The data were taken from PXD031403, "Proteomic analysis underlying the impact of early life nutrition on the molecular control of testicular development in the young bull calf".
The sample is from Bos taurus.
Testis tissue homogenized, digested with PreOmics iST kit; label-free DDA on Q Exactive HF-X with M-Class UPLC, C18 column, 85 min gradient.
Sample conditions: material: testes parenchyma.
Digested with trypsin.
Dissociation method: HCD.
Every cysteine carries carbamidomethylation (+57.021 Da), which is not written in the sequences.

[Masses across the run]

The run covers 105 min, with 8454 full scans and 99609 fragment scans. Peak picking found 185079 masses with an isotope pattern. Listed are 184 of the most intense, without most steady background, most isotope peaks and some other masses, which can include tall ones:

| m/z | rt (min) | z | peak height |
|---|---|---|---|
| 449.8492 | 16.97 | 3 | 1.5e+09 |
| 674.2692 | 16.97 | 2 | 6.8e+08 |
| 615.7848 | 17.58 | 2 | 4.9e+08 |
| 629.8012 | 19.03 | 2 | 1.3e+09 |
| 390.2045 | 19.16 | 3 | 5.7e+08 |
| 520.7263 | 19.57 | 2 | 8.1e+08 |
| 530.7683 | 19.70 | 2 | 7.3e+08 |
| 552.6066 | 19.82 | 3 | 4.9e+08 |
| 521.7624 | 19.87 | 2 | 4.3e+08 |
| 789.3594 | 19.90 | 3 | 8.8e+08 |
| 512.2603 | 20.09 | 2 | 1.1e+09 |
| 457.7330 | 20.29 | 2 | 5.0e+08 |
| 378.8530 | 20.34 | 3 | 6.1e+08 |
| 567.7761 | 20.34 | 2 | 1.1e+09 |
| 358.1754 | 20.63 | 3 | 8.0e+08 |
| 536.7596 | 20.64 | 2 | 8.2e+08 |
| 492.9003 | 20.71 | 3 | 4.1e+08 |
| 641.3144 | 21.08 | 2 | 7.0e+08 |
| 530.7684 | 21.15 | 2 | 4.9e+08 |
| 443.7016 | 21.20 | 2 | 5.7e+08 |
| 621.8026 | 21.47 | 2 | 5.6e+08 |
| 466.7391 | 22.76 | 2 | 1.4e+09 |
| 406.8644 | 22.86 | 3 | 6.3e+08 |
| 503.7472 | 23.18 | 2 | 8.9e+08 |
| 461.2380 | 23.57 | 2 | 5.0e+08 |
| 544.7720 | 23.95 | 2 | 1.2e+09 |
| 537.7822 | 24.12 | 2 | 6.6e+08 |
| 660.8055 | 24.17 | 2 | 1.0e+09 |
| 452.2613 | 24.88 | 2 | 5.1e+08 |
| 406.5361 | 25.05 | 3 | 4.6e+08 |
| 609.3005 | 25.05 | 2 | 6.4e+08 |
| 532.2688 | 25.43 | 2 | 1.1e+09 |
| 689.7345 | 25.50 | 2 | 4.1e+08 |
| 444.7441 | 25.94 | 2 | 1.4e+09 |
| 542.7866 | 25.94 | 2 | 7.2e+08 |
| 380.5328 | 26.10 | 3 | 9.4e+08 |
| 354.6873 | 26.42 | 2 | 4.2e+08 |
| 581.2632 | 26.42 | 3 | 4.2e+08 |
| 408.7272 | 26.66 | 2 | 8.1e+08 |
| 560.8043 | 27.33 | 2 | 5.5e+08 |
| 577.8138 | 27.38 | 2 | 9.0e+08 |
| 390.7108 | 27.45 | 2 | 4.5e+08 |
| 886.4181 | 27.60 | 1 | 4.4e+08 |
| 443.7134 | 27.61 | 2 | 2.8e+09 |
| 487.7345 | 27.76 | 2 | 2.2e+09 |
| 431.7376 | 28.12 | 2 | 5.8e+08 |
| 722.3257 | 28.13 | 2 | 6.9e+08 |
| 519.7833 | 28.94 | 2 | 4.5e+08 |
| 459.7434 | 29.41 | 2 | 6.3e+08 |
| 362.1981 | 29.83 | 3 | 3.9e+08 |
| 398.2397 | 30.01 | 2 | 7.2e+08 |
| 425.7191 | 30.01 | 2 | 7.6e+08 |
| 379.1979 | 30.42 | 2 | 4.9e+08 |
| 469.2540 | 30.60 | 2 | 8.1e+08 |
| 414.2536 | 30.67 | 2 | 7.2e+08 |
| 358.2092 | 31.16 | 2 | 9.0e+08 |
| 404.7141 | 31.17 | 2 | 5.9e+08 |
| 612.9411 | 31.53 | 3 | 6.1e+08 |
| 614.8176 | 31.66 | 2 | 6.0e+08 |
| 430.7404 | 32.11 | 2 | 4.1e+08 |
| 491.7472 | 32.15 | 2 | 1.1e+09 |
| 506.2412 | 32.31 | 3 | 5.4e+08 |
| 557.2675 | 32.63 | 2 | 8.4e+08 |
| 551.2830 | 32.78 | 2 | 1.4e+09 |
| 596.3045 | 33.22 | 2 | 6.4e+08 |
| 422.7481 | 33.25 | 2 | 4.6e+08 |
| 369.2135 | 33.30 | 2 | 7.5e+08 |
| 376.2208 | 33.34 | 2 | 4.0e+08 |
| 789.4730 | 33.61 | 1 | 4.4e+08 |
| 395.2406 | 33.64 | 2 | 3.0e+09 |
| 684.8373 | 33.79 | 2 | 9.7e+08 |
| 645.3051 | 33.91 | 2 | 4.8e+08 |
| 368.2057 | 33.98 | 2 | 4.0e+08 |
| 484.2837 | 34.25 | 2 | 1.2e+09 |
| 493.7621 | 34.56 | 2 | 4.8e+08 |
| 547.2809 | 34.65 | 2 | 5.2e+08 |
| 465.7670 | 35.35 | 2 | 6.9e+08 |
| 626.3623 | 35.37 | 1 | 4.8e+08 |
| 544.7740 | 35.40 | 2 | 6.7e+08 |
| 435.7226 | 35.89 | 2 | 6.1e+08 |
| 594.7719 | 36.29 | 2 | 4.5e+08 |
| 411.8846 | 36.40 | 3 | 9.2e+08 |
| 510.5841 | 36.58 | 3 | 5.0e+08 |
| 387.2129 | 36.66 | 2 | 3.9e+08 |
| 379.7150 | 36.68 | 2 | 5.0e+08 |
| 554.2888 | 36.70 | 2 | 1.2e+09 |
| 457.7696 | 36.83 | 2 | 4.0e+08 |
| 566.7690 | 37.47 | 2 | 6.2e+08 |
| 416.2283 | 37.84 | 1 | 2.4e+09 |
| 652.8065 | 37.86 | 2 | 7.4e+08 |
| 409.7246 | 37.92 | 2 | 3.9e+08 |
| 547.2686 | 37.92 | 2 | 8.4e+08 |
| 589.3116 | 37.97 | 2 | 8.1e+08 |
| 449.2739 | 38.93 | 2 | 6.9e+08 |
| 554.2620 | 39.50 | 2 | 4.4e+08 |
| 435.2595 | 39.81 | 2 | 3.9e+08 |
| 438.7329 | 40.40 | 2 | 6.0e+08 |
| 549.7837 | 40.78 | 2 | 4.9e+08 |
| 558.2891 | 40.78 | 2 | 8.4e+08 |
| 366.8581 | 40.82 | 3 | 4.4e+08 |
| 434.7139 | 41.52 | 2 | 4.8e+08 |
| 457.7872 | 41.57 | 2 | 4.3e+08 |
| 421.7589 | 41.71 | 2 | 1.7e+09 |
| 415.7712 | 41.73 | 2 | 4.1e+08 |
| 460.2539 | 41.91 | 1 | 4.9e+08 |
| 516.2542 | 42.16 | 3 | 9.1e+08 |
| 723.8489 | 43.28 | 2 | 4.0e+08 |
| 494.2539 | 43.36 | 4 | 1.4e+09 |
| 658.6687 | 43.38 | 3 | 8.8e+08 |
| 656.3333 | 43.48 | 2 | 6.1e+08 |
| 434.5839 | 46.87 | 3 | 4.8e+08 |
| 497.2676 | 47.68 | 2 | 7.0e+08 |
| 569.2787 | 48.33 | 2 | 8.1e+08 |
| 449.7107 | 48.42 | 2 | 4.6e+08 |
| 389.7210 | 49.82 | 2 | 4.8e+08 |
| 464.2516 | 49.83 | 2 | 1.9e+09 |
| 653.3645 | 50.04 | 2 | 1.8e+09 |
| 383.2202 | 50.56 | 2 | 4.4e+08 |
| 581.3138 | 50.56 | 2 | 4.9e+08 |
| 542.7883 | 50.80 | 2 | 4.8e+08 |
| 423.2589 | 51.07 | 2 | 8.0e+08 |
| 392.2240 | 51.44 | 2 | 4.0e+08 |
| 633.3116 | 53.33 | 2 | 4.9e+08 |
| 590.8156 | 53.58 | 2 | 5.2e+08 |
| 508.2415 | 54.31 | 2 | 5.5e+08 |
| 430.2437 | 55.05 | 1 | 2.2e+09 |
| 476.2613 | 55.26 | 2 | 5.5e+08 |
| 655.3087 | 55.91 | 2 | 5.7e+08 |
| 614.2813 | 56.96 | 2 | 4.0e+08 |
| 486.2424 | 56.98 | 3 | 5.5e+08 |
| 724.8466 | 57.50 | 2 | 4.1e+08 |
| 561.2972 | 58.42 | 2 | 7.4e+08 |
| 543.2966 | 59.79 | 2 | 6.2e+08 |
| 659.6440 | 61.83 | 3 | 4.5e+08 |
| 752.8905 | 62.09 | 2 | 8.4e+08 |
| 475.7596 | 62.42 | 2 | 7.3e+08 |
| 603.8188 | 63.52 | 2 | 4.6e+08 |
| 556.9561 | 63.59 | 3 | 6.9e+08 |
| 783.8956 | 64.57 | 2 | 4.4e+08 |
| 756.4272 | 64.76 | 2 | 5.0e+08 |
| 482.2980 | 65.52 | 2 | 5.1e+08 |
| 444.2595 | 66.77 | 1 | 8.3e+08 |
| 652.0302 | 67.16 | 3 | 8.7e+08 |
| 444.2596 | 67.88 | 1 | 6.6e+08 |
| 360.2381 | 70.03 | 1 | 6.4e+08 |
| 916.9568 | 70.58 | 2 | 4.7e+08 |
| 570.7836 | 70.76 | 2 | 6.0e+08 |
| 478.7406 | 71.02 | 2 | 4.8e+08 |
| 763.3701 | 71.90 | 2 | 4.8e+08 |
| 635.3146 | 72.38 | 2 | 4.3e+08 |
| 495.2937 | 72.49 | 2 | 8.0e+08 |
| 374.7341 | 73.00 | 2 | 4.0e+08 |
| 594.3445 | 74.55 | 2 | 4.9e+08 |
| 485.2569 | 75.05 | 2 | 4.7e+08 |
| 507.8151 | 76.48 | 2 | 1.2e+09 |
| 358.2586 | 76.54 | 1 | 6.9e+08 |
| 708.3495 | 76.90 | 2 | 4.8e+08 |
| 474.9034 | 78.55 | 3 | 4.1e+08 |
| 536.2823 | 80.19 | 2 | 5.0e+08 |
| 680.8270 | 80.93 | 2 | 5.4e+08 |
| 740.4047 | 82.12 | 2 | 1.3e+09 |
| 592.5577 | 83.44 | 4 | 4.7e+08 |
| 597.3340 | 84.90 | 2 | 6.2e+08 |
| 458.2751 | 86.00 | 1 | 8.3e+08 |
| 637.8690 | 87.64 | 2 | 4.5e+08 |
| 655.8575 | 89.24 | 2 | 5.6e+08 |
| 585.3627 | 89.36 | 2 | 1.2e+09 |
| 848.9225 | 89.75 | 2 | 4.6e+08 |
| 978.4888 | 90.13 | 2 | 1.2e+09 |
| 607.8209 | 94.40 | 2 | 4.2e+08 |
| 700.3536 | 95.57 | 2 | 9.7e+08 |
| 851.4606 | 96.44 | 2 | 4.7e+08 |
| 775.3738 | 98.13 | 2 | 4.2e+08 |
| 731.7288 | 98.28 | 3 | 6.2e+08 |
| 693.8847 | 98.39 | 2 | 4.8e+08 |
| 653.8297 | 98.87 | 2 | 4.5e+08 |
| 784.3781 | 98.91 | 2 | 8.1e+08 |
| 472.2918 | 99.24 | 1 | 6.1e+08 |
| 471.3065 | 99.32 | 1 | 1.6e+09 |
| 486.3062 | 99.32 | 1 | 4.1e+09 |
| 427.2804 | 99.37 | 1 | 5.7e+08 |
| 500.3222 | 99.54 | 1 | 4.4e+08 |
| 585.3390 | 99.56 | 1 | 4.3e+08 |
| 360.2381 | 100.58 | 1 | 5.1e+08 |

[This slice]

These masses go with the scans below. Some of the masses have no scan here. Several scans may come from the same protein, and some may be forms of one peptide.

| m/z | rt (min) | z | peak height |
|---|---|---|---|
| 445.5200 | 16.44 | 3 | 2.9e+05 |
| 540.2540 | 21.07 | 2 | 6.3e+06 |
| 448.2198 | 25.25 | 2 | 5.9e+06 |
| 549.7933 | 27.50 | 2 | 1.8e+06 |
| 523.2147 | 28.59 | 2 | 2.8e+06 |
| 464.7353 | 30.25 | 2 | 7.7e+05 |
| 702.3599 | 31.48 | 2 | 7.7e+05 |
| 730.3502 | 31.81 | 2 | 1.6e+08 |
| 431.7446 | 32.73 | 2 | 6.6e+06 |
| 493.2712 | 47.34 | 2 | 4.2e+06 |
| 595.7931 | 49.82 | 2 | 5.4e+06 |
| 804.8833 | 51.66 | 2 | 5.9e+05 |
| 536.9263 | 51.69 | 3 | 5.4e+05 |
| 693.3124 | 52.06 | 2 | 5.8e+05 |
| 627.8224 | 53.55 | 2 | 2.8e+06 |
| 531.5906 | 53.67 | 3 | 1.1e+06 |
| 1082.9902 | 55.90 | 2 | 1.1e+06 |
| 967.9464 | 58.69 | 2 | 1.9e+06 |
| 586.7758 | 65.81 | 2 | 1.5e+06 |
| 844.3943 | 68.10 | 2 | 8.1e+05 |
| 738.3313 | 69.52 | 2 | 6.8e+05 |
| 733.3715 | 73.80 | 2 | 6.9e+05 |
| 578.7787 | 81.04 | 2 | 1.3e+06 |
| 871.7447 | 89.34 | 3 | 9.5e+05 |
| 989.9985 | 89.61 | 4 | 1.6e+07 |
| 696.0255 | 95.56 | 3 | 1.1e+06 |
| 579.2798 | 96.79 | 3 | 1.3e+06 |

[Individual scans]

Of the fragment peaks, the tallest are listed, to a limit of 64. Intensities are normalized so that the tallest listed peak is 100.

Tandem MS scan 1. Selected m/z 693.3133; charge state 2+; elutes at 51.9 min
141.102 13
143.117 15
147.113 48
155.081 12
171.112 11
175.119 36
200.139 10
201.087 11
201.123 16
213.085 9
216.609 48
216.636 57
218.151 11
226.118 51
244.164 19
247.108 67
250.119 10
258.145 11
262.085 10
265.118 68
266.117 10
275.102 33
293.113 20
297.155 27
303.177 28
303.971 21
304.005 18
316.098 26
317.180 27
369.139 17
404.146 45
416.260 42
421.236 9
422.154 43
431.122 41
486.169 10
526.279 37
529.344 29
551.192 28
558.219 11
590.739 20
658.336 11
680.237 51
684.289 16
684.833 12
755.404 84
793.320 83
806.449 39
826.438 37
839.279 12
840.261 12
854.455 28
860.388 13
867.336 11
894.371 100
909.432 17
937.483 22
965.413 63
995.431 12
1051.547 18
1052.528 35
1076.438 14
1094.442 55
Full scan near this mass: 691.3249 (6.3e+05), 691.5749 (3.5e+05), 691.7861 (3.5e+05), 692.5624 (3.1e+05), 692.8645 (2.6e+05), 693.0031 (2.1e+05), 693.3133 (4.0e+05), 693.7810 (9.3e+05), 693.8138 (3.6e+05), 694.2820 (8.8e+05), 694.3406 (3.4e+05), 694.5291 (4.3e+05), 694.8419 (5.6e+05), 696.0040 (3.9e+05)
Rank 1: EGM[+15.9949]DMNYIIQR (confidence 0.99)
From: SAP30 binding protein (SAP30BP, A0A3Q1N6C4)
Identified fragments:
175.119  y1
303.177  y2
316.098  b3-H2O
416.260  y3
431.122  b4-H2O
529.344  y4
806.449  y6
937.483  y7

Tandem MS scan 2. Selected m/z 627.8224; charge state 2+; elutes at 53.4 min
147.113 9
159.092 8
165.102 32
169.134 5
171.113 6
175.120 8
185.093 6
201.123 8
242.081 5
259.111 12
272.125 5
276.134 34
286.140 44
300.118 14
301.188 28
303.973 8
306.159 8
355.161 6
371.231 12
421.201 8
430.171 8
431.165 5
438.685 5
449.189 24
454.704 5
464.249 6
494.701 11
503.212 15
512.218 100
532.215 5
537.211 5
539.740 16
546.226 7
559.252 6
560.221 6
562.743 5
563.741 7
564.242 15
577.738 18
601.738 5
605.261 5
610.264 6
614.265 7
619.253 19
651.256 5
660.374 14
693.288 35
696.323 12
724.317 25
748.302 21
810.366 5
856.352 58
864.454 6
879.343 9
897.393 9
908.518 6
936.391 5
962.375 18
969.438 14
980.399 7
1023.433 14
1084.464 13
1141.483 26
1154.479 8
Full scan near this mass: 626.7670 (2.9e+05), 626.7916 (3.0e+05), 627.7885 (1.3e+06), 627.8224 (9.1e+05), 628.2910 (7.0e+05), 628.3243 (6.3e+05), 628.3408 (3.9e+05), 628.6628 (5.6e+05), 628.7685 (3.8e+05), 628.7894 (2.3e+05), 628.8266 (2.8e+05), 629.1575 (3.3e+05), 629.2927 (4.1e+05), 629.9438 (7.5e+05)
Rank 1: STTTGFPVYPGK (confidence 0.90)
From: Apoptosis and caspase activation inhibitor (AVEN, E1BMD5)
Identified fragments:
147.113  y1
272.125  b3-H2O
301.188  y3
464.249  y4
660.374  y6
864.454  y8
Probable co-eluting peptide: LGDLYEEEMR, 2+, precursor 627.79. Ions: b2 171.113, y1 175.120, b3 286.140, y2 306.159, y4 564.242, y5 693.288, y6 856.352, y7 969.438, y8 1084.464, y9 1141.483

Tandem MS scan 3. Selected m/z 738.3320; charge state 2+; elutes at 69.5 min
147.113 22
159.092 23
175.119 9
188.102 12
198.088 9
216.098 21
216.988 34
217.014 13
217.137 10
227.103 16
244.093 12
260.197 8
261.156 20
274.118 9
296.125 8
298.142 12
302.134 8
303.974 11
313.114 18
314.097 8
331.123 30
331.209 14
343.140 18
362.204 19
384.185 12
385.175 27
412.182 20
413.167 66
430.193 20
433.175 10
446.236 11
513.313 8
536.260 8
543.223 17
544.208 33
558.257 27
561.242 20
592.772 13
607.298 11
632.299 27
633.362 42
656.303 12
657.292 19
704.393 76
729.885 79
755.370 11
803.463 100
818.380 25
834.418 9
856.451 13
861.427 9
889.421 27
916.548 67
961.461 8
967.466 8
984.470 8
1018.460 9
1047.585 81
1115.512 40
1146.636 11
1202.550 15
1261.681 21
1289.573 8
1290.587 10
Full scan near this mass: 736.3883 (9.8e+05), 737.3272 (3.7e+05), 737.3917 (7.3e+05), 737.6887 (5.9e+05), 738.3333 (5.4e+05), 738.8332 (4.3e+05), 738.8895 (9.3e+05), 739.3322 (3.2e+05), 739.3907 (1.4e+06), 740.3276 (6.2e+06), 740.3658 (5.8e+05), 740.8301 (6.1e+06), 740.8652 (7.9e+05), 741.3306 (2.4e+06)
Rank 1: WSSPEAWADDVGR (confidence 0.99)
From: Metallophosphoesterase 1 (MPPE1, A0A3Q1MCX7)
Identified fragments:
159.092  immonium W
175.119  y1
274.118  b2
331.209  y3
343.140  b3-H2O
446.236  y4
558.257  y10++
592.772  y11-H2O++
632.299  y6
818.380  y7
889.421  y8
1018.460  y9
1115.512  y10
1202.550  y11
1289.573  y12
1290.587  y12 isotope
Probable co-eluting peptide: QSDVMIVAGTLTNK, 2+, precursor 738.89. Ions: y1 147.113, b2 216.098, y2 261.156, b3 331.123, y3 362.204, b4 430.193, y7 704.393, y8 803.463, y9 916.548, y10 1047.585, y12 1261.681

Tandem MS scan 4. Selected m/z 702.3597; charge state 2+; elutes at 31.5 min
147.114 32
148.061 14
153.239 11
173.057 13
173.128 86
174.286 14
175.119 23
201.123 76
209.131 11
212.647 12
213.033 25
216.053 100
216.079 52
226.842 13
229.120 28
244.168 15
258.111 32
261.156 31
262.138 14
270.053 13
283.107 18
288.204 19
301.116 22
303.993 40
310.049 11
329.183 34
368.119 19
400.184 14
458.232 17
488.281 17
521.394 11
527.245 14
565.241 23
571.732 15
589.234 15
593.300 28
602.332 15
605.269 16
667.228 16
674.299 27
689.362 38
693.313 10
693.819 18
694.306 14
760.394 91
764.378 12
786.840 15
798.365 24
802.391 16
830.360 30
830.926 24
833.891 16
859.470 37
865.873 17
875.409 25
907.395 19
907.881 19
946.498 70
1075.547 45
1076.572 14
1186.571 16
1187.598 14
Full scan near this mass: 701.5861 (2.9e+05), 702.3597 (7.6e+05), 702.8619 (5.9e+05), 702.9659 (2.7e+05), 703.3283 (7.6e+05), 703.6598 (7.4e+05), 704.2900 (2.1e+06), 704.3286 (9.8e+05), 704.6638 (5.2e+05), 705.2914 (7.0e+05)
Rank 1: SLQESVASNNINK (confidence 0.99)
From: Nucleolar protein 8 (NOL8, F1MRB9)
Identified fragments:
147.114  y1
173.128  a2
201.123  b2
258.111  int(QE)
261.156  y2
329.183  b3
458.232  b4
488.281  y4
527.245  b5-H2O
593.300  y11-H2O++
602.332  y5
689.362  y6
760.394  y7
802.391  b8
859.470  y8
946.498  y9
1075.547  y10
1186.571  y11-NH3

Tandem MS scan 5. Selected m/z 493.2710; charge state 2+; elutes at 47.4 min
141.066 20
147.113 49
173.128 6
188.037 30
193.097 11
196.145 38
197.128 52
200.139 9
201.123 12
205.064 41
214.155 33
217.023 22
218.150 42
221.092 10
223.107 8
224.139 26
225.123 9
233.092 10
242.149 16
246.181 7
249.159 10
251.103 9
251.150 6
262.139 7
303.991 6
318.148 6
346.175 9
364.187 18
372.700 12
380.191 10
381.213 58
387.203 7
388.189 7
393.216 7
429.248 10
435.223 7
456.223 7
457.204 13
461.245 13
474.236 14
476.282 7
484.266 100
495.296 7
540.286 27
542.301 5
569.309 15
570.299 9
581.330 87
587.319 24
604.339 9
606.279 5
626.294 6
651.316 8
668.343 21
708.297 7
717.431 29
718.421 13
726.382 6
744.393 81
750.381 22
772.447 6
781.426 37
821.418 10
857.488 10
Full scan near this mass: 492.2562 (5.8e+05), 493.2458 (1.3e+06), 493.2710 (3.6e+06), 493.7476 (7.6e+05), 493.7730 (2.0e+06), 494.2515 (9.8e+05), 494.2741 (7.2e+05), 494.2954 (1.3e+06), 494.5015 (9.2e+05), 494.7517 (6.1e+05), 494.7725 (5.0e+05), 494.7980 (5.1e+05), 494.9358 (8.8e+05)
Rank 1: QLYSIYAK (confidence 0.99)
From: ATP-dependent Clp protease proteolytic subunit, mitochondrial (CLPP, Q2KHU4)
Identified fragments:
147.113  y1
200.139  y2-H2O
201.123  y2-NH3
214.155  a2
218.150  y2
223.107  int(YS-CO)
224.139  b2-H2O
225.123  b2-NH3
233.092  int(YS-H2O)
242.149  b2
251.103  int(YS)
364.187  y3-NH3
372.700  y6++
381.213  y3
387.203  b3-H2O
388.189  b3-NH3
435.223  int(SIYA)
474.236  b4-H2O
484.266  precursor-H2O++
581.330  y5
587.319  b5-H2O
726.382  y6-H2O
744.393  y6
750.381  b6-H2O
821.418  b7-H2O
Probable co-eluting peptide: GM[+15.9949]LQFM[+15.9949]VK, 2+, precursor 493.25. Ions: b2 205.064, y2 246.181, b3 318.148, y3 393.216, y4 540.286, y5 668.343, y6 781.426

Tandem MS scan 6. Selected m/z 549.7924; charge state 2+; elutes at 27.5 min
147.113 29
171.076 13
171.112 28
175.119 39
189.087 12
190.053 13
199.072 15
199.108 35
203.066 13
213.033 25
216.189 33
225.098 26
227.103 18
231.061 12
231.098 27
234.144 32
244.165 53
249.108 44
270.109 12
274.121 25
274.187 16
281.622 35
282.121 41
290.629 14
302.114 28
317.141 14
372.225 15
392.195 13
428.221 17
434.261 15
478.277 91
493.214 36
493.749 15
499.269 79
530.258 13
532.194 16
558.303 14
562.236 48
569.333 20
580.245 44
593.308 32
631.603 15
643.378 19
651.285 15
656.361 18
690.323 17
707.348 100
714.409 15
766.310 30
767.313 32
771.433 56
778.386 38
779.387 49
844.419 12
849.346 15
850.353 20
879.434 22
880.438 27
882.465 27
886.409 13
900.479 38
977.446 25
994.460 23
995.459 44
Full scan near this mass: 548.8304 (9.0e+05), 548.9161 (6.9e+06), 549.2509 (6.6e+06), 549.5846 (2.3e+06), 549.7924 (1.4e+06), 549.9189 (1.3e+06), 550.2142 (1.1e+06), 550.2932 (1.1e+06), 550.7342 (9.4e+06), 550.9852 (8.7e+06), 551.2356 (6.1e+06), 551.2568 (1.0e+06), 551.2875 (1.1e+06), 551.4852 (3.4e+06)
Rank 1: TPEGAGTLGAPK (confidence 0.99)
From: Metallophosphoesterase 1 (MPPE1, A0A3Q1MCX7)
Identified fragments:
147.113  y1
171.112  a2
199.108  b2
244.165  y2
372.225  y4
499.269  y11++
569.333  y6-NH3
643.378  y7
714.409  y8
771.433  y9
882.465  y10-H2O
900.479  y10
Probable co-eluting peptide: HSGPNSADTANDGFVR, 3+, precursor 548.92. Ions: y1 175.119, b2 225.098, y2 274.187, b3 282.121, y4 478.277, b5 493.214, b6 580.245, y5 593.308, b7 651.285, y6 707.348, b8 766.310, y7 778.386, y8 879.434, y9 994.460

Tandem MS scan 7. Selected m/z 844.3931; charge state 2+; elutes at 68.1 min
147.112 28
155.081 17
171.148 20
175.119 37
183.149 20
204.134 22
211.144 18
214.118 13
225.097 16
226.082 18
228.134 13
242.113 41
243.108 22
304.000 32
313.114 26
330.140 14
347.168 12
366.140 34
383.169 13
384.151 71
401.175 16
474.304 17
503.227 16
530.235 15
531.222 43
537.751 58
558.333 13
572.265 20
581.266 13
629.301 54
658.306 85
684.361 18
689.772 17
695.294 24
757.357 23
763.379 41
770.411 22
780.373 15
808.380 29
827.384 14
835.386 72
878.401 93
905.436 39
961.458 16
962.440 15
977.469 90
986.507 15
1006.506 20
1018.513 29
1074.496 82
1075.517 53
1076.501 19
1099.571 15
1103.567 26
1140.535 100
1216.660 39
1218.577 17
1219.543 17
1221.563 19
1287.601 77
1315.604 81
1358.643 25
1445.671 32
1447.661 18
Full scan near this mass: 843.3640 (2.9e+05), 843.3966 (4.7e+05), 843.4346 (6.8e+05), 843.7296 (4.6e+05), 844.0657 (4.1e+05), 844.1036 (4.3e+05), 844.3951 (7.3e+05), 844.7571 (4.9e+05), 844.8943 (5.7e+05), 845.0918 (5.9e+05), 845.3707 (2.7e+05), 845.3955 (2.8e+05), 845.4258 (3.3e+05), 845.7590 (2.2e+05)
Rank 1: QNSAFYVDCESLVR (confidence 0.99)
From: Apoptosis and caspase activation inhibitor (AVEN, E1BMD5)
Identified fragments:
175.119  y1
225.097  b2-H2O
226.082  b2-NH3
243.108  b2
313.114  b3-NH3
330.140  b3
383.169  b4-H2O
384.151  b4-NH3
401.175  b4
474.304  y4
530.235  b5-H2O
531.222  b5-NH3
763.379  y6
835.386  precursor-H2O++
878.401  y7
977.469  y8
1140.535  y9
1287.601  y10
1358.643  y11
1445.671  y12

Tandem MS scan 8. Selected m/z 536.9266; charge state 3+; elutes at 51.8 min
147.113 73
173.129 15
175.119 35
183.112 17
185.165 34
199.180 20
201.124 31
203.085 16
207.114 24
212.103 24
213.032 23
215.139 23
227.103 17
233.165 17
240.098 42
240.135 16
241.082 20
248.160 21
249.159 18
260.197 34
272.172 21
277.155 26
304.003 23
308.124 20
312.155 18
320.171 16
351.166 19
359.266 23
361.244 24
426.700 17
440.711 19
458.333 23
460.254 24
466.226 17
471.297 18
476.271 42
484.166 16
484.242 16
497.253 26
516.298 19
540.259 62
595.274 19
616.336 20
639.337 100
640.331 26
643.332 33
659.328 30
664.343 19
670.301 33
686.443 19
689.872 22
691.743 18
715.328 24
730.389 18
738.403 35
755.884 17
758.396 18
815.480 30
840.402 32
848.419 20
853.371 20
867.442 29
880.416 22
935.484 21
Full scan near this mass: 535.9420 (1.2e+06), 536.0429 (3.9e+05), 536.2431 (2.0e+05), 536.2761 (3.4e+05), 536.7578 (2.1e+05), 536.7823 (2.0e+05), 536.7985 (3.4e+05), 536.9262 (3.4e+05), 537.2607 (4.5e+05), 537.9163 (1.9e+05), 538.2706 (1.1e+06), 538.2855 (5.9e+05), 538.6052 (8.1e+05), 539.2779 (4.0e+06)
Rank 1: EKEPEEEVYDLTK (confidence 0.99)
From: Fermitin family homolog 3 (FERMT3, Q32LP0)
Identified fragments:
147.113  y1
240.135  b2-H2O
248.160  y2
320.171  y5++
361.244  y3
466.226  b4-H2O
476.271  y4
484.242  b4
595.274  b5-H2O
639.337  y5
738.403  y6
867.442  y7

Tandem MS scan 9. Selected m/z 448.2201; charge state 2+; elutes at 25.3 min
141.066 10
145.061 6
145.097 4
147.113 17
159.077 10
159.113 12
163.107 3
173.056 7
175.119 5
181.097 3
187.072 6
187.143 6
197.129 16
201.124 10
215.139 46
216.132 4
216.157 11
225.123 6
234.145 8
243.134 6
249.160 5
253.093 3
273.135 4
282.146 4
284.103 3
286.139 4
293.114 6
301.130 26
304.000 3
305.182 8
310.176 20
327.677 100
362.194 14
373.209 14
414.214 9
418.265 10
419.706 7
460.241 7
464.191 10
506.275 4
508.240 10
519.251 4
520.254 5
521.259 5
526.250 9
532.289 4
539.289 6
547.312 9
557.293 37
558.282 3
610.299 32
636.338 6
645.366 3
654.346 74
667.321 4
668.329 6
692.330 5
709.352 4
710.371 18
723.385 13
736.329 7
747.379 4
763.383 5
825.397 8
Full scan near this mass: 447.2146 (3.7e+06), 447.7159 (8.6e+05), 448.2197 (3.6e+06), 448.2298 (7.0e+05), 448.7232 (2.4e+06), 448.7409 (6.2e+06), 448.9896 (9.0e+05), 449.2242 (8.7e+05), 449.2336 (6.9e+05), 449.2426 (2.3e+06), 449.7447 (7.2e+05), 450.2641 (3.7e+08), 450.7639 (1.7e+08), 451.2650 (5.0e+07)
Rank 1: GDLYHYK (confidence 0.95)
From: Complement C5 (C5, F1MY85)
Identified fragments:
145.061  a2
147.113  y1
173.056  b2
286.139  b3
310.176  y2
362.194  y5++
419.706  y6++
610.299  y4
723.385  y5

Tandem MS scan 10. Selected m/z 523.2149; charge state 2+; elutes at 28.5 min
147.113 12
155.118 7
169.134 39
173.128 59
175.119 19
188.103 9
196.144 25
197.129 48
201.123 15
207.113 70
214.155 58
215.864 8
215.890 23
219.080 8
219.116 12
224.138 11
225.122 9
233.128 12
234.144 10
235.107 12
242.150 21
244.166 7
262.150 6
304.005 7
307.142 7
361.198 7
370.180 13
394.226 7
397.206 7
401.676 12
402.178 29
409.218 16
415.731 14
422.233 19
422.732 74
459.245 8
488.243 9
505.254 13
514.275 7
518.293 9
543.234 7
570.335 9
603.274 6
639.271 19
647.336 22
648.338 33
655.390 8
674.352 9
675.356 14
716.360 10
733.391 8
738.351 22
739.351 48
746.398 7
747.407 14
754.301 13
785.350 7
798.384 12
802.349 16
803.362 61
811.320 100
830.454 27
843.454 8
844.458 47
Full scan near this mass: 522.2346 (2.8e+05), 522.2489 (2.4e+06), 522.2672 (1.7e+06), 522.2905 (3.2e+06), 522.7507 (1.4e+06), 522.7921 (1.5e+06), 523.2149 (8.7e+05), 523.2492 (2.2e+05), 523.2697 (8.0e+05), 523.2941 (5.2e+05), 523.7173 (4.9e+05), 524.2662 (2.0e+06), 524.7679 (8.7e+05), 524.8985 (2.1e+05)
Rank 1: AYGDDDFSR (confidence 0.99)
From: SAP30 binding protein (SAP30BP, A0A3Q1N6C4)
Identified fragments:
175.119  y1
207.113  a2
235.107  b2
262.150  y2
409.218  y3
639.271  y5
754.301  y6
811.320  y7
Probable co-eluting peptide: TVPVEAVNSK, 2+, precursor 522.29. Ions: y1 147.113, b2 201.123, y2 234.144, y5 518.293, y6 647.336, y7 746.398, y8 843.454

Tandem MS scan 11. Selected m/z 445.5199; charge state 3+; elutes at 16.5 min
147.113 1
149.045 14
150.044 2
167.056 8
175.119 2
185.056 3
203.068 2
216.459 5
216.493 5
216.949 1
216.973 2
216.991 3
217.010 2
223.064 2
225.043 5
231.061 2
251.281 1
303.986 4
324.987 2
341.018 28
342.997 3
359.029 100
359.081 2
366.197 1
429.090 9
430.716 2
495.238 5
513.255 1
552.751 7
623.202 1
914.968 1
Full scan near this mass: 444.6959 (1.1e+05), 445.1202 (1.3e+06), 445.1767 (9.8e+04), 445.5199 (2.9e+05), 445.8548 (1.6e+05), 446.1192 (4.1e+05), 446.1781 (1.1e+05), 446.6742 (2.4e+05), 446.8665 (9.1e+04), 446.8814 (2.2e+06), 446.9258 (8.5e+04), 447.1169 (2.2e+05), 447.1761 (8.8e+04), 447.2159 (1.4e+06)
Rank 1: none found

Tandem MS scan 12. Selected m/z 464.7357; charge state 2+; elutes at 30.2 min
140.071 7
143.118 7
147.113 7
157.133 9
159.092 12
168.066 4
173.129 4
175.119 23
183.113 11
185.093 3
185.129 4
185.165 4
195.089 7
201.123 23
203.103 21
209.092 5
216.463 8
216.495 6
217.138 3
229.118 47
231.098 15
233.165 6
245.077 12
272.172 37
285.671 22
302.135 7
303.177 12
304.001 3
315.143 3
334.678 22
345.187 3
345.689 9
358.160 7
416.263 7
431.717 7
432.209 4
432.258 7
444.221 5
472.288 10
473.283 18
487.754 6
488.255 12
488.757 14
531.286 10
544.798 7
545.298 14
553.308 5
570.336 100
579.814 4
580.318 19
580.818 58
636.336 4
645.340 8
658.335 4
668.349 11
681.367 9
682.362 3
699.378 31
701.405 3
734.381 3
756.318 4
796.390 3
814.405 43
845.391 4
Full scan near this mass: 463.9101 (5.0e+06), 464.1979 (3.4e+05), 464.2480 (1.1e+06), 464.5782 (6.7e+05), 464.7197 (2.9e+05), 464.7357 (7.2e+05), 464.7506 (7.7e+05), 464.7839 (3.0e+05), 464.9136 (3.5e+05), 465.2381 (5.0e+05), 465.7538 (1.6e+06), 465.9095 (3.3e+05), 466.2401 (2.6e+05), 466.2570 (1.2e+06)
Rank 1: VAWQGDPR (confidence 0.90)
From: Nucleolar protein 8 (NOL8, F1MRB9)
Identified fragments:
143.118  a2
159.092  immonium W
175.119  y1
272.172  y2
444.221  y4

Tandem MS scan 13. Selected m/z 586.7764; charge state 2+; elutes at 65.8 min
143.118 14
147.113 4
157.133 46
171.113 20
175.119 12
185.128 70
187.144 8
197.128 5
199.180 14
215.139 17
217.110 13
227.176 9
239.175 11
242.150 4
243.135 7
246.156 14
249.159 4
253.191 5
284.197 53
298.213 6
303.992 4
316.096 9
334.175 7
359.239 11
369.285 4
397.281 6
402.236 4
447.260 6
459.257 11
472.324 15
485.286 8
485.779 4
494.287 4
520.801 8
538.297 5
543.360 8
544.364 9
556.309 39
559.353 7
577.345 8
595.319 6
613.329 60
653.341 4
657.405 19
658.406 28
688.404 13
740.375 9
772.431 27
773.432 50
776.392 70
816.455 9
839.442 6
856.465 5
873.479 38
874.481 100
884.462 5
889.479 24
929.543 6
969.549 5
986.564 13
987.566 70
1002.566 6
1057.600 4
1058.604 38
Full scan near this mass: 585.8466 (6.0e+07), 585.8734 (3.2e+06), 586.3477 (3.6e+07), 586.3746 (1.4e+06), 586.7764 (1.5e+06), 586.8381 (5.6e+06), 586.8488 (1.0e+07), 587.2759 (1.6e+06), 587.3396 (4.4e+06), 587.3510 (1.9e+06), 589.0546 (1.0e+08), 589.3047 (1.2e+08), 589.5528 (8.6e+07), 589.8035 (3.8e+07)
Rank 1: EGM[+15.9949]VSIMSFR (confidence 0.90)
From: Complement C5 (C5, F1MY85)
Identified fragments:
175.119  y1
316.096  b3-H2O
653.341  y5
740.375  y6
839.442  y7
Probable co-eluting peptide: IALTDNALIAR, 2+, precursor 585.85. Ions: b2 185.128, y2 246.156, b3 298.213, y3 359.239, y4 472.324, y5 543.360, y6 657.405, y7 772.431, y8 873.479, y9 986.564, y10 1057.600

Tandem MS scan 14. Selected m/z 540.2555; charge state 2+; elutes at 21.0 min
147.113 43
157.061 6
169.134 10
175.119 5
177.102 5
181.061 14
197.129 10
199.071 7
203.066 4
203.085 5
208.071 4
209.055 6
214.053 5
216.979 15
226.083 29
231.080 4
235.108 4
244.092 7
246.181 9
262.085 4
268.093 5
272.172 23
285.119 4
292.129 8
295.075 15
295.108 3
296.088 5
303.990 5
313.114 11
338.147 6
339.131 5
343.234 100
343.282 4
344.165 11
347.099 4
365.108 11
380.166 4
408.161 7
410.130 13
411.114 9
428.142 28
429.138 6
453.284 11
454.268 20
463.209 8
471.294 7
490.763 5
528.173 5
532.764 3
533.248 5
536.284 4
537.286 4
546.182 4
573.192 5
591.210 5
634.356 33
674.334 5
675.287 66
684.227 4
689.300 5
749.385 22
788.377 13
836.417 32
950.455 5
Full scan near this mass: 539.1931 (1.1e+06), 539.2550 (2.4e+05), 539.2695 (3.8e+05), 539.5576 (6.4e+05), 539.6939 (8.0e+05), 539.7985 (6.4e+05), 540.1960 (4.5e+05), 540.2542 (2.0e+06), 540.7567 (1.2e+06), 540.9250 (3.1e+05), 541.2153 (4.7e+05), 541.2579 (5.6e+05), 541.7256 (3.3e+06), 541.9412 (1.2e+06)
Rank 1: ENSDYQPVK (confidence 0.99)
From: Complement C5 (C5, F1MY85)
Identified fragments:
147.113  y1
169.134  int(PV-CO)
197.129  int(PV)
203.066  int(SD)
226.083  b2-H2O
244.092  b2
246.181  y2
292.129  int(YQ)
313.114  b3-H2O
343.234  y3
428.142  b4-H2O
453.284  y4-H2O
454.268  y4-NH3
471.294  y4
591.210  b5-H2O
634.356  y5
749.385  y6
836.417  y7
950.455  y8

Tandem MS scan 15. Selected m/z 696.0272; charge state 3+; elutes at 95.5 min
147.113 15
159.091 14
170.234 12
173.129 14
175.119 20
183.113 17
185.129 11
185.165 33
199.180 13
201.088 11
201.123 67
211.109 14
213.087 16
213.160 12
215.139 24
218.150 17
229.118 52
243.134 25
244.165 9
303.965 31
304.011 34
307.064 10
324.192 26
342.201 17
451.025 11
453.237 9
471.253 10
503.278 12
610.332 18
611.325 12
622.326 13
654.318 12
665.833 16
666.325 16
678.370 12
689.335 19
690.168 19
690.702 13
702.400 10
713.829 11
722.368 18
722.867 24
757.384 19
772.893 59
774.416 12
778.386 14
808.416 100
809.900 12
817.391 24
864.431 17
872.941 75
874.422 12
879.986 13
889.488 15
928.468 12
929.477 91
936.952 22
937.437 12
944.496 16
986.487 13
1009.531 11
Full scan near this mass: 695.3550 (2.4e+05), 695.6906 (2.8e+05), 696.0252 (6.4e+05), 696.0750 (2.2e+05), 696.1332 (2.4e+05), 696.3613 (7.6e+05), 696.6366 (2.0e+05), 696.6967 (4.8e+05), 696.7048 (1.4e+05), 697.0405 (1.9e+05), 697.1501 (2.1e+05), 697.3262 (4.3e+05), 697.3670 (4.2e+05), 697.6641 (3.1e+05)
Rank 1: EVLEATLDRLEQAGAWER (confidence 0.99)
From: Methyltransferase like 27 (METTL27, F1N1B0)
Identified fragments:
159.091  immonium W
175.119  y1
185.165  int(VL-CO)
201.088  int(EA)
201.123  a2
211.109  b2-H2O
213.160  int(VL)
215.139  int(TL)
229.118  b2
243.134  int(LE)
324.192  b3-H2O
342.201  b3
453.237  b4-H2O
471.253  b4
665.833  y11++
689.335  y6
722.368  y12++
722.867  y12++ isotope
772.893  y13++
808.416  y14++
817.391  y7
864.431  y15-NH3++
872.941  y15++
929.477  y16++
1009.531  b9-H2O

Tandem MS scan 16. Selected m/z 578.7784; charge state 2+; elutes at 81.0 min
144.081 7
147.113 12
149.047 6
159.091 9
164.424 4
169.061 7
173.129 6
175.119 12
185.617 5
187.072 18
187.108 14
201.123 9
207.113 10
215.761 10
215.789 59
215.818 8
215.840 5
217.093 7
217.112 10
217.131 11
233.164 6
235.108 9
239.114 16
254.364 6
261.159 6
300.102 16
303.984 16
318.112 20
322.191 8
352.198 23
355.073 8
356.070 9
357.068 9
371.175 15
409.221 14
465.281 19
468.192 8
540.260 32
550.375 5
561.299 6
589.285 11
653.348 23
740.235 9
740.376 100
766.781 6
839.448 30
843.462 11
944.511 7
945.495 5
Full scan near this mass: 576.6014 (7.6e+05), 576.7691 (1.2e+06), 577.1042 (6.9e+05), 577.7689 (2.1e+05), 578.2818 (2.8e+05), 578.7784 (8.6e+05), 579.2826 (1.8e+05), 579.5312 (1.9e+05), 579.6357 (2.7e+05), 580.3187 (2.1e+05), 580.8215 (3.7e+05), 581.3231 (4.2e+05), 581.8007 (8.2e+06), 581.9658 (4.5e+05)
Relative to scan 13, this peptide measures about 16.00 Da lighter. Recurring here: scan 13's y1, y5, y6 and y7.
Rank 1: EGMVSIMSFR (confidence 0.99)
From: Complement C5 (C5, F1MY85)
Identified fragments:
169.061  b2-H2O
173.129  int(SI-CO)
175.119  y1
187.072  b2
187.108  int(VS)
201.123  int(SI)
207.113  int(SF-CO)
235.108  int(SF)
300.102  b3-H2O
318.112  b3
322.191  y2
409.221  y3
540.260  y4
653.348  y5
740.376  y6
839.448  y7

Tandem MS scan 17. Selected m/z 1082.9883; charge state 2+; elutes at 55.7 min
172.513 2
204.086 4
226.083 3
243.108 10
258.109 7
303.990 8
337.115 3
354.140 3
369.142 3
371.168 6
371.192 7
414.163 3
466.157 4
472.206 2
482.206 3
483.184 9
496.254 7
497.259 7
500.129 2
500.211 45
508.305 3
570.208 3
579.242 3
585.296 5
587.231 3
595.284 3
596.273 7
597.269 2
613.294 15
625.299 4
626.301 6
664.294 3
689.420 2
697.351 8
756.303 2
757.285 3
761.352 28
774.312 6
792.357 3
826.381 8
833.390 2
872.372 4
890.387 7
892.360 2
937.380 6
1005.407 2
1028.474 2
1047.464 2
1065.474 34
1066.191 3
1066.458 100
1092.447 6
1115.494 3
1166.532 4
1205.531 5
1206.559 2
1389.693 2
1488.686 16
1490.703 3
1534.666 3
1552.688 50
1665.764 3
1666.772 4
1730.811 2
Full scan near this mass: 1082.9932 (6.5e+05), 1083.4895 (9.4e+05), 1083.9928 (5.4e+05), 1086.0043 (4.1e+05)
Rank 1: NQQEIPSYLSDEPPEGSM[+15.9949]K (confidence 0.99)
From: Transmembrane protein 263 (TMEM263, Q3SYV1)
Identified fragments:
226.083  b2-NH3
243.108  b2
258.109  int(QE)
354.140  b3-NH3
371.168  b3
371.192  int(QEI)
482.206  b4-H2O
483.184  b4-NH3
500.211  b4
585.296  a5
595.284  b5-H2O
596.273  b5-NH3
613.294  b5
664.294  y6
697.351  y7-CH4SO
761.352  y7
833.390  y15++
872.372  y8-H2O
890.387  y8
1005.407  y9
1092.447  y10
1205.531  y11
1488.686  y14-CH4SO
1534.666  y14-H2O
1552.688  y14
1665.764  y15
1666.772  y15 isotope
1730.811  y16-CH4SO

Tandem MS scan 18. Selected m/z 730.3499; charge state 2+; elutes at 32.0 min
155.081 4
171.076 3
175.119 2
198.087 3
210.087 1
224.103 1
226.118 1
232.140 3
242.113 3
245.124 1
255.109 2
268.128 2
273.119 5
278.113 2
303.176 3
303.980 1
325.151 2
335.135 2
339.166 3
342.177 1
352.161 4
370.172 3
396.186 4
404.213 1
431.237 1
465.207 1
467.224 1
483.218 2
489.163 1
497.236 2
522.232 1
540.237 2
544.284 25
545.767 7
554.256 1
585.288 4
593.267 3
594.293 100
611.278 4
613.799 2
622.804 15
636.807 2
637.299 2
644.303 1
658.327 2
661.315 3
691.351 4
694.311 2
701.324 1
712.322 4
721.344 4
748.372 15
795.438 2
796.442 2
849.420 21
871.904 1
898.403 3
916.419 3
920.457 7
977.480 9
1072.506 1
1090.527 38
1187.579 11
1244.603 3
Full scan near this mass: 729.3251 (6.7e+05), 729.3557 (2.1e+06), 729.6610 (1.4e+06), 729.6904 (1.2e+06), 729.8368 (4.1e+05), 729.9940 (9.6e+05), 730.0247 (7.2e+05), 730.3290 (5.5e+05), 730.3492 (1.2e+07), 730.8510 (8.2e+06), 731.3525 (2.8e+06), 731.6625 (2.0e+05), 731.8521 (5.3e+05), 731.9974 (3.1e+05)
Rank 1: unknown

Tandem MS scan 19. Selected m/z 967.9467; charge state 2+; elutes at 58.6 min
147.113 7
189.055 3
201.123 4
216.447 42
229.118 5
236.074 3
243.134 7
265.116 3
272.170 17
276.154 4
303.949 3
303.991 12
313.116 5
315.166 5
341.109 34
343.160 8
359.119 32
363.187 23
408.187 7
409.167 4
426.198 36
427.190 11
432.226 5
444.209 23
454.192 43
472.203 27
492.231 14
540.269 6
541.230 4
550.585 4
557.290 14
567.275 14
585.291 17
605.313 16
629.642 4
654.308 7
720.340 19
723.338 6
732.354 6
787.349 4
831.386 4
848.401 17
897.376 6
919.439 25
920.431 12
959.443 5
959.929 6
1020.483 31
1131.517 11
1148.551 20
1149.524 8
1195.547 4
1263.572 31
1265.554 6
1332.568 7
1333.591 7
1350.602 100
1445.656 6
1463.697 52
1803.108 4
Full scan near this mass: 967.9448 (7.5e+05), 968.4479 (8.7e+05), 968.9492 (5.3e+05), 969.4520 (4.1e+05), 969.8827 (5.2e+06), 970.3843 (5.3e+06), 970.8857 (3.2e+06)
Rank 1: EGGDILSDQTAQDLESEK (confidence 0.99)
From: Apoptosis and caspase activation inhibitor (AVEN, E1BMD5)
Identified fragments:
147.113  y1
201.123  int(LS)
229.118  int(DI)
243.134  int(LE)
276.154  y2
341.109  b4-H2O
343.160  int(GGDI)
359.119  b4
363.187  y3
444.209  a5
454.192  b5-H2O
472.203  b5
492.231  y4
557.290  a6
567.275  b6-H2O
585.291  b6
605.313  y5
654.308  b7-H2O
720.340  y6
723.338  y13-H2O++
732.354  y13++
787.349  b8
831.386  y7-NH3
848.401  y7
919.439  y8
959.443  precursor-NH3++
1020.483  y9
1131.517  y10-NH3
1148.551  y10
1263.572  y11
1333.591  y12-NH3
1350.602  y12
1445.656  y13-H2O
1463.697  y13

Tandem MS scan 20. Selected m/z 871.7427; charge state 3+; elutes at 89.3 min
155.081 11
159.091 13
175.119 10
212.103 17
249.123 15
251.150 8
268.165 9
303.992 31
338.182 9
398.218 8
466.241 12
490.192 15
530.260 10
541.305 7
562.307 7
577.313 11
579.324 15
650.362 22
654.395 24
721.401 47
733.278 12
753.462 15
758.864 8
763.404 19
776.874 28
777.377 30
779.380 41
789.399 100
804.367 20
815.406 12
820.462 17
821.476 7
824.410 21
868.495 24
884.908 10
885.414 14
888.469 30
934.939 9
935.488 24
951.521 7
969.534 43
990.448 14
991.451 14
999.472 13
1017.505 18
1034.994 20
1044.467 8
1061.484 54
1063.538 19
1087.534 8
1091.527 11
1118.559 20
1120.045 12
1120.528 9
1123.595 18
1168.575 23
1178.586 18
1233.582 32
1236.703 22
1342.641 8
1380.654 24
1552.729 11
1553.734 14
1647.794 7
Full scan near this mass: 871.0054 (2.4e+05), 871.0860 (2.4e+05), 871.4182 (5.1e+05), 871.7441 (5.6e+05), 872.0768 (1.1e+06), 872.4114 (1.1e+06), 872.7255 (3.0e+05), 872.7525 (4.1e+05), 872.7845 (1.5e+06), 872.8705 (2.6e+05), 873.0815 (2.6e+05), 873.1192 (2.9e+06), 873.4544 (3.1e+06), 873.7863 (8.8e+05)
Rank 1: LHFYDQWAPNYDQDVAALQYR (confidence 0.99)
From: Methyltransferase like 27 (METTL27, F1N1B0)
Identified fragments:
159.091  immonium W
175.119  y1
251.150  b2
338.182  y2
398.218  b3
466.241  y3
490.192  int(PNYD)
579.324  y4
650.362  y5
721.401  y6
733.278  int(PNYDQD)
776.874  y13++
777.377  y13++ isotope
804.367  b6
820.462  y7
935.488  y8
990.448  b7
991.451  b7 isotope
1044.467  b8-NH3
1061.484  b8
1178.586  y10
1552.729  y13
1553.734  y13 isotope

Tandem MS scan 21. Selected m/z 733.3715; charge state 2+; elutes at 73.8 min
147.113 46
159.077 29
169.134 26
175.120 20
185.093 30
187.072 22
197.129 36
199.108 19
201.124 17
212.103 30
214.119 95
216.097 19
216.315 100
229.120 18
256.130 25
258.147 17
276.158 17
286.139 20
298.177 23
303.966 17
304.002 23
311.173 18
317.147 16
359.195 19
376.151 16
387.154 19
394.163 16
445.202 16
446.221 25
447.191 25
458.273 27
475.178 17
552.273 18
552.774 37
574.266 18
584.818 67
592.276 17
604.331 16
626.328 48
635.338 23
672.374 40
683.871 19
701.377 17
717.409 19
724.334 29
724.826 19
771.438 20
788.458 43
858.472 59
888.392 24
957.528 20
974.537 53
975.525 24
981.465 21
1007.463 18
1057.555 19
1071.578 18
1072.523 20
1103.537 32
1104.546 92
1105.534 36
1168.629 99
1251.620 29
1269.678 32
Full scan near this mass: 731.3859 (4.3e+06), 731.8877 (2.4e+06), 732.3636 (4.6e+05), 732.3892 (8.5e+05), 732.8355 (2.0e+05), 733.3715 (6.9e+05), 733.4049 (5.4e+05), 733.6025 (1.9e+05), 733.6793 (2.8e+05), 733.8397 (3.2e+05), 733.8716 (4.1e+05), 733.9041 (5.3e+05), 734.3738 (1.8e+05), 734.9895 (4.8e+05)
Rank 1: TTAAM[+15.9949]WALQTVEK (confidence 0.99)
From: Transmembrane protein 205 (TMEM205, Q32L10)
Identified fragments:
147.113  y1
185.093  b2-H2O
256.130  b3-H2O
258.147  y2-H2O
276.158  y2
552.273  y9-H2O++
552.774  y9-NH3++
604.331  y5
701.377  precursor-CH4SO++
717.409  y6
771.438  y7-NH3
788.458  y7
974.537  y8
1103.537  y9-H2O
1104.546  y9-NH3

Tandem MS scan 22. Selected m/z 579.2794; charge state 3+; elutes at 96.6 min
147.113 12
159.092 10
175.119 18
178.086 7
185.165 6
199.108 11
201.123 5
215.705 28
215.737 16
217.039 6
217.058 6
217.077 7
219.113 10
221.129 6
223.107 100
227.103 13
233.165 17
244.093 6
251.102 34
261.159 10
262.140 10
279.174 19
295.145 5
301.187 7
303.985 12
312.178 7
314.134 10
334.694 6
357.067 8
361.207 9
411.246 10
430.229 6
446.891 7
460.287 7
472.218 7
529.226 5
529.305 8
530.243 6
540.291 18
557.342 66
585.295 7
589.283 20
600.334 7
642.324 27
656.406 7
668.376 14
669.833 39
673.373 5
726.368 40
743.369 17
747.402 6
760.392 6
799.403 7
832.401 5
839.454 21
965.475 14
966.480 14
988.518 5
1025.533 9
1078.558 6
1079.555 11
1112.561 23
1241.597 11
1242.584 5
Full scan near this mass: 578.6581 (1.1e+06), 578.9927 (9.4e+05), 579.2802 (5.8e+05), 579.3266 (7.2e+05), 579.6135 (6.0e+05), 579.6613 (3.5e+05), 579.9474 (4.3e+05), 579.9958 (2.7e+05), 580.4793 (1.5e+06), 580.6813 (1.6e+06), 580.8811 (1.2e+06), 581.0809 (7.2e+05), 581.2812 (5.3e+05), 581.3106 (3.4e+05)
Rank 1: SYFPESWLWEVHR (confidence 0.99)
From: Complement C5 (C5, F1MY85)
Identified fragments:
159.092  immonium W
175.119  y1
199.108  int(PE-CO)
223.107  a2
227.103  int(PE)
251.102  b2
312.178  y2
314.134  int(PES)
411.246  y3
446.891  y10+++
540.291  y4
669.833  y10++
726.368  y5
743.369  y11++
839.454  y6
1025.533  y7
1112.561  y8
1241.597  y9
Probable co-eluting peptide: DYLHLPPEIVPATLR, 3+, precursor 578.66. Ions: y4 460.287, y5 557.342, b5 642.324, y6 656.406, b8 965.475, b9 1078.558

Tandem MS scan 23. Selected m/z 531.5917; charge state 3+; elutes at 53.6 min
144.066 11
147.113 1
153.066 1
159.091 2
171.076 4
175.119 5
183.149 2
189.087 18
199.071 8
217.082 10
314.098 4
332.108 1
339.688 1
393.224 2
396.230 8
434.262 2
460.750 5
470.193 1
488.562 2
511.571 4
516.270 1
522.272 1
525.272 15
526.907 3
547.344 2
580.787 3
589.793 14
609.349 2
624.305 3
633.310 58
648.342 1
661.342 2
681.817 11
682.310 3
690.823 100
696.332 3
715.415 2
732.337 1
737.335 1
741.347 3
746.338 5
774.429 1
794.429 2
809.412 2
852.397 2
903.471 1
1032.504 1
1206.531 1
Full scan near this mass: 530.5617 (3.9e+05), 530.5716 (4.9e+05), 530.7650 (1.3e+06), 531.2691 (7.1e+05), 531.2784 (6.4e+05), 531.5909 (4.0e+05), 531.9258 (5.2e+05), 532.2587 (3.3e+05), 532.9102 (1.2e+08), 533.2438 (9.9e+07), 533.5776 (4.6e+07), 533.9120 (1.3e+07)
Rank 1: SNPEDQILYQTER (confidence 0.70)
From: Malectin (MLEC, A0AAA9TDE9), if the peptide is right
Identified fragments:
175.119  y1
696.332  y5
809.412  y6

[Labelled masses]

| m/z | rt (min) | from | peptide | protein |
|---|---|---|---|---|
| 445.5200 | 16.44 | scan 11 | unknown | - |
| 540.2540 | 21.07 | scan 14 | ENSDYQPVK | Complement C5 (F1MY85) |
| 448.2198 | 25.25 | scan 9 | GDLYHYK | Complement C5 (F1MY85) |
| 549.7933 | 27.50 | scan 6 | TPEGAGTLGAPK | MPPE1 |
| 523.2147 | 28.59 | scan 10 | AYGDDDFSR | SAP30BP |
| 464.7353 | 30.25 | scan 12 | VAWQGDPR | NOL8 |
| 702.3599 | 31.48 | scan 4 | SLQESVASNNINK | NOL8 |
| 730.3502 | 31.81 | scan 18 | unknown | - |
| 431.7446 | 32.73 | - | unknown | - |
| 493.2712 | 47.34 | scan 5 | QLYSIYAK | CLPP |
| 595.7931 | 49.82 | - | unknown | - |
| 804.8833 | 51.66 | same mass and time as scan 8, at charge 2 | EKEPEEEVYDLTK | FERMT3 |
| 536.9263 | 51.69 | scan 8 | EKEPEEEVYDLTK | FERMT3 |
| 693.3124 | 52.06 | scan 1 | EGM[+15.9949]DMNYIIQR | SAP30BP |
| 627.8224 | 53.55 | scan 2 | STTTGFPVYPGK | AVEN |
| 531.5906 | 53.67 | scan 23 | SNPEDQILYQTER (uncertain) | MLEC, if the peptide is right |
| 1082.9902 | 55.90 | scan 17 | NQQEIPSYLSDEPPEGSM[+15.9949]K | TMEM263 |
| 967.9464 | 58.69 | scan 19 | EGGDILSDQTAQDLESEK | AVEN |
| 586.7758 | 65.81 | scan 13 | EGM[+15.9949]VSIMSFR | Complement C5 (F1MY85) |
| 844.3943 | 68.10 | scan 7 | QNSAFYVDCESLVR | AVEN |
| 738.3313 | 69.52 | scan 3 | WSSPEAWADDVGR | MPPE1 |
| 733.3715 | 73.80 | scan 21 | TTAAM[+15.9949]WALQTVEK | TMEM205 |
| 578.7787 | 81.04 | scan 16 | EGMVSIMSFR | Complement C5 (F1MY85) |
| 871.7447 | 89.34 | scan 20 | LHFYDQWAPNYDQDVAALQYR | METTL27 |
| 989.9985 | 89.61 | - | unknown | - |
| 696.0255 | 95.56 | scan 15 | EVLEATLDRLEQAGAWER | METTL27 |
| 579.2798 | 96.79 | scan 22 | SYFPESWLWEVHR | Complement C5 (F1MY85) |

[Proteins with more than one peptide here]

- Scans 1 and 10: 2 peptides of SAP30 binding protein (SAP30BP, A0A3Q1N6C4). These scans cover residues 45-53 and 145-155 of its 335 residues.
- Scans 2, 7 and 19: 3 peptides of Apoptosis and caspase activation inhibitor (AVEN, E1BMD5). These scans cover residues 165-178, 239-250 and 291-308 of its 355 residues.
- Scans 3 and 6: 2 peptides of Metallophosphoesterase 1 (MPPE1, A0A3Q1MCX7). These scans cover residues 56-67 and 129-141 of its 399 residues.
- Scans 4 and 12: 2 peptides of Nucleolar protein 8 (NOL8, F1MRB9). These scans cover residues 577-589 and 1026-1033 of its 1122 residues.
- Scans 9, 13, 14, 16 and 22: 4 peptides of Complement C5 (C5, F1MY85). These scans cover residues 767-779, 1051-1060, 1120-1128 and 1321-1327 of its 1677 residues.
- Scans 15 and 20: 2 peptides of Methyltransferase like 27 (METTL27, F1N1B0). These scans cover residues 27-47 and 177-194 of its 245 residues.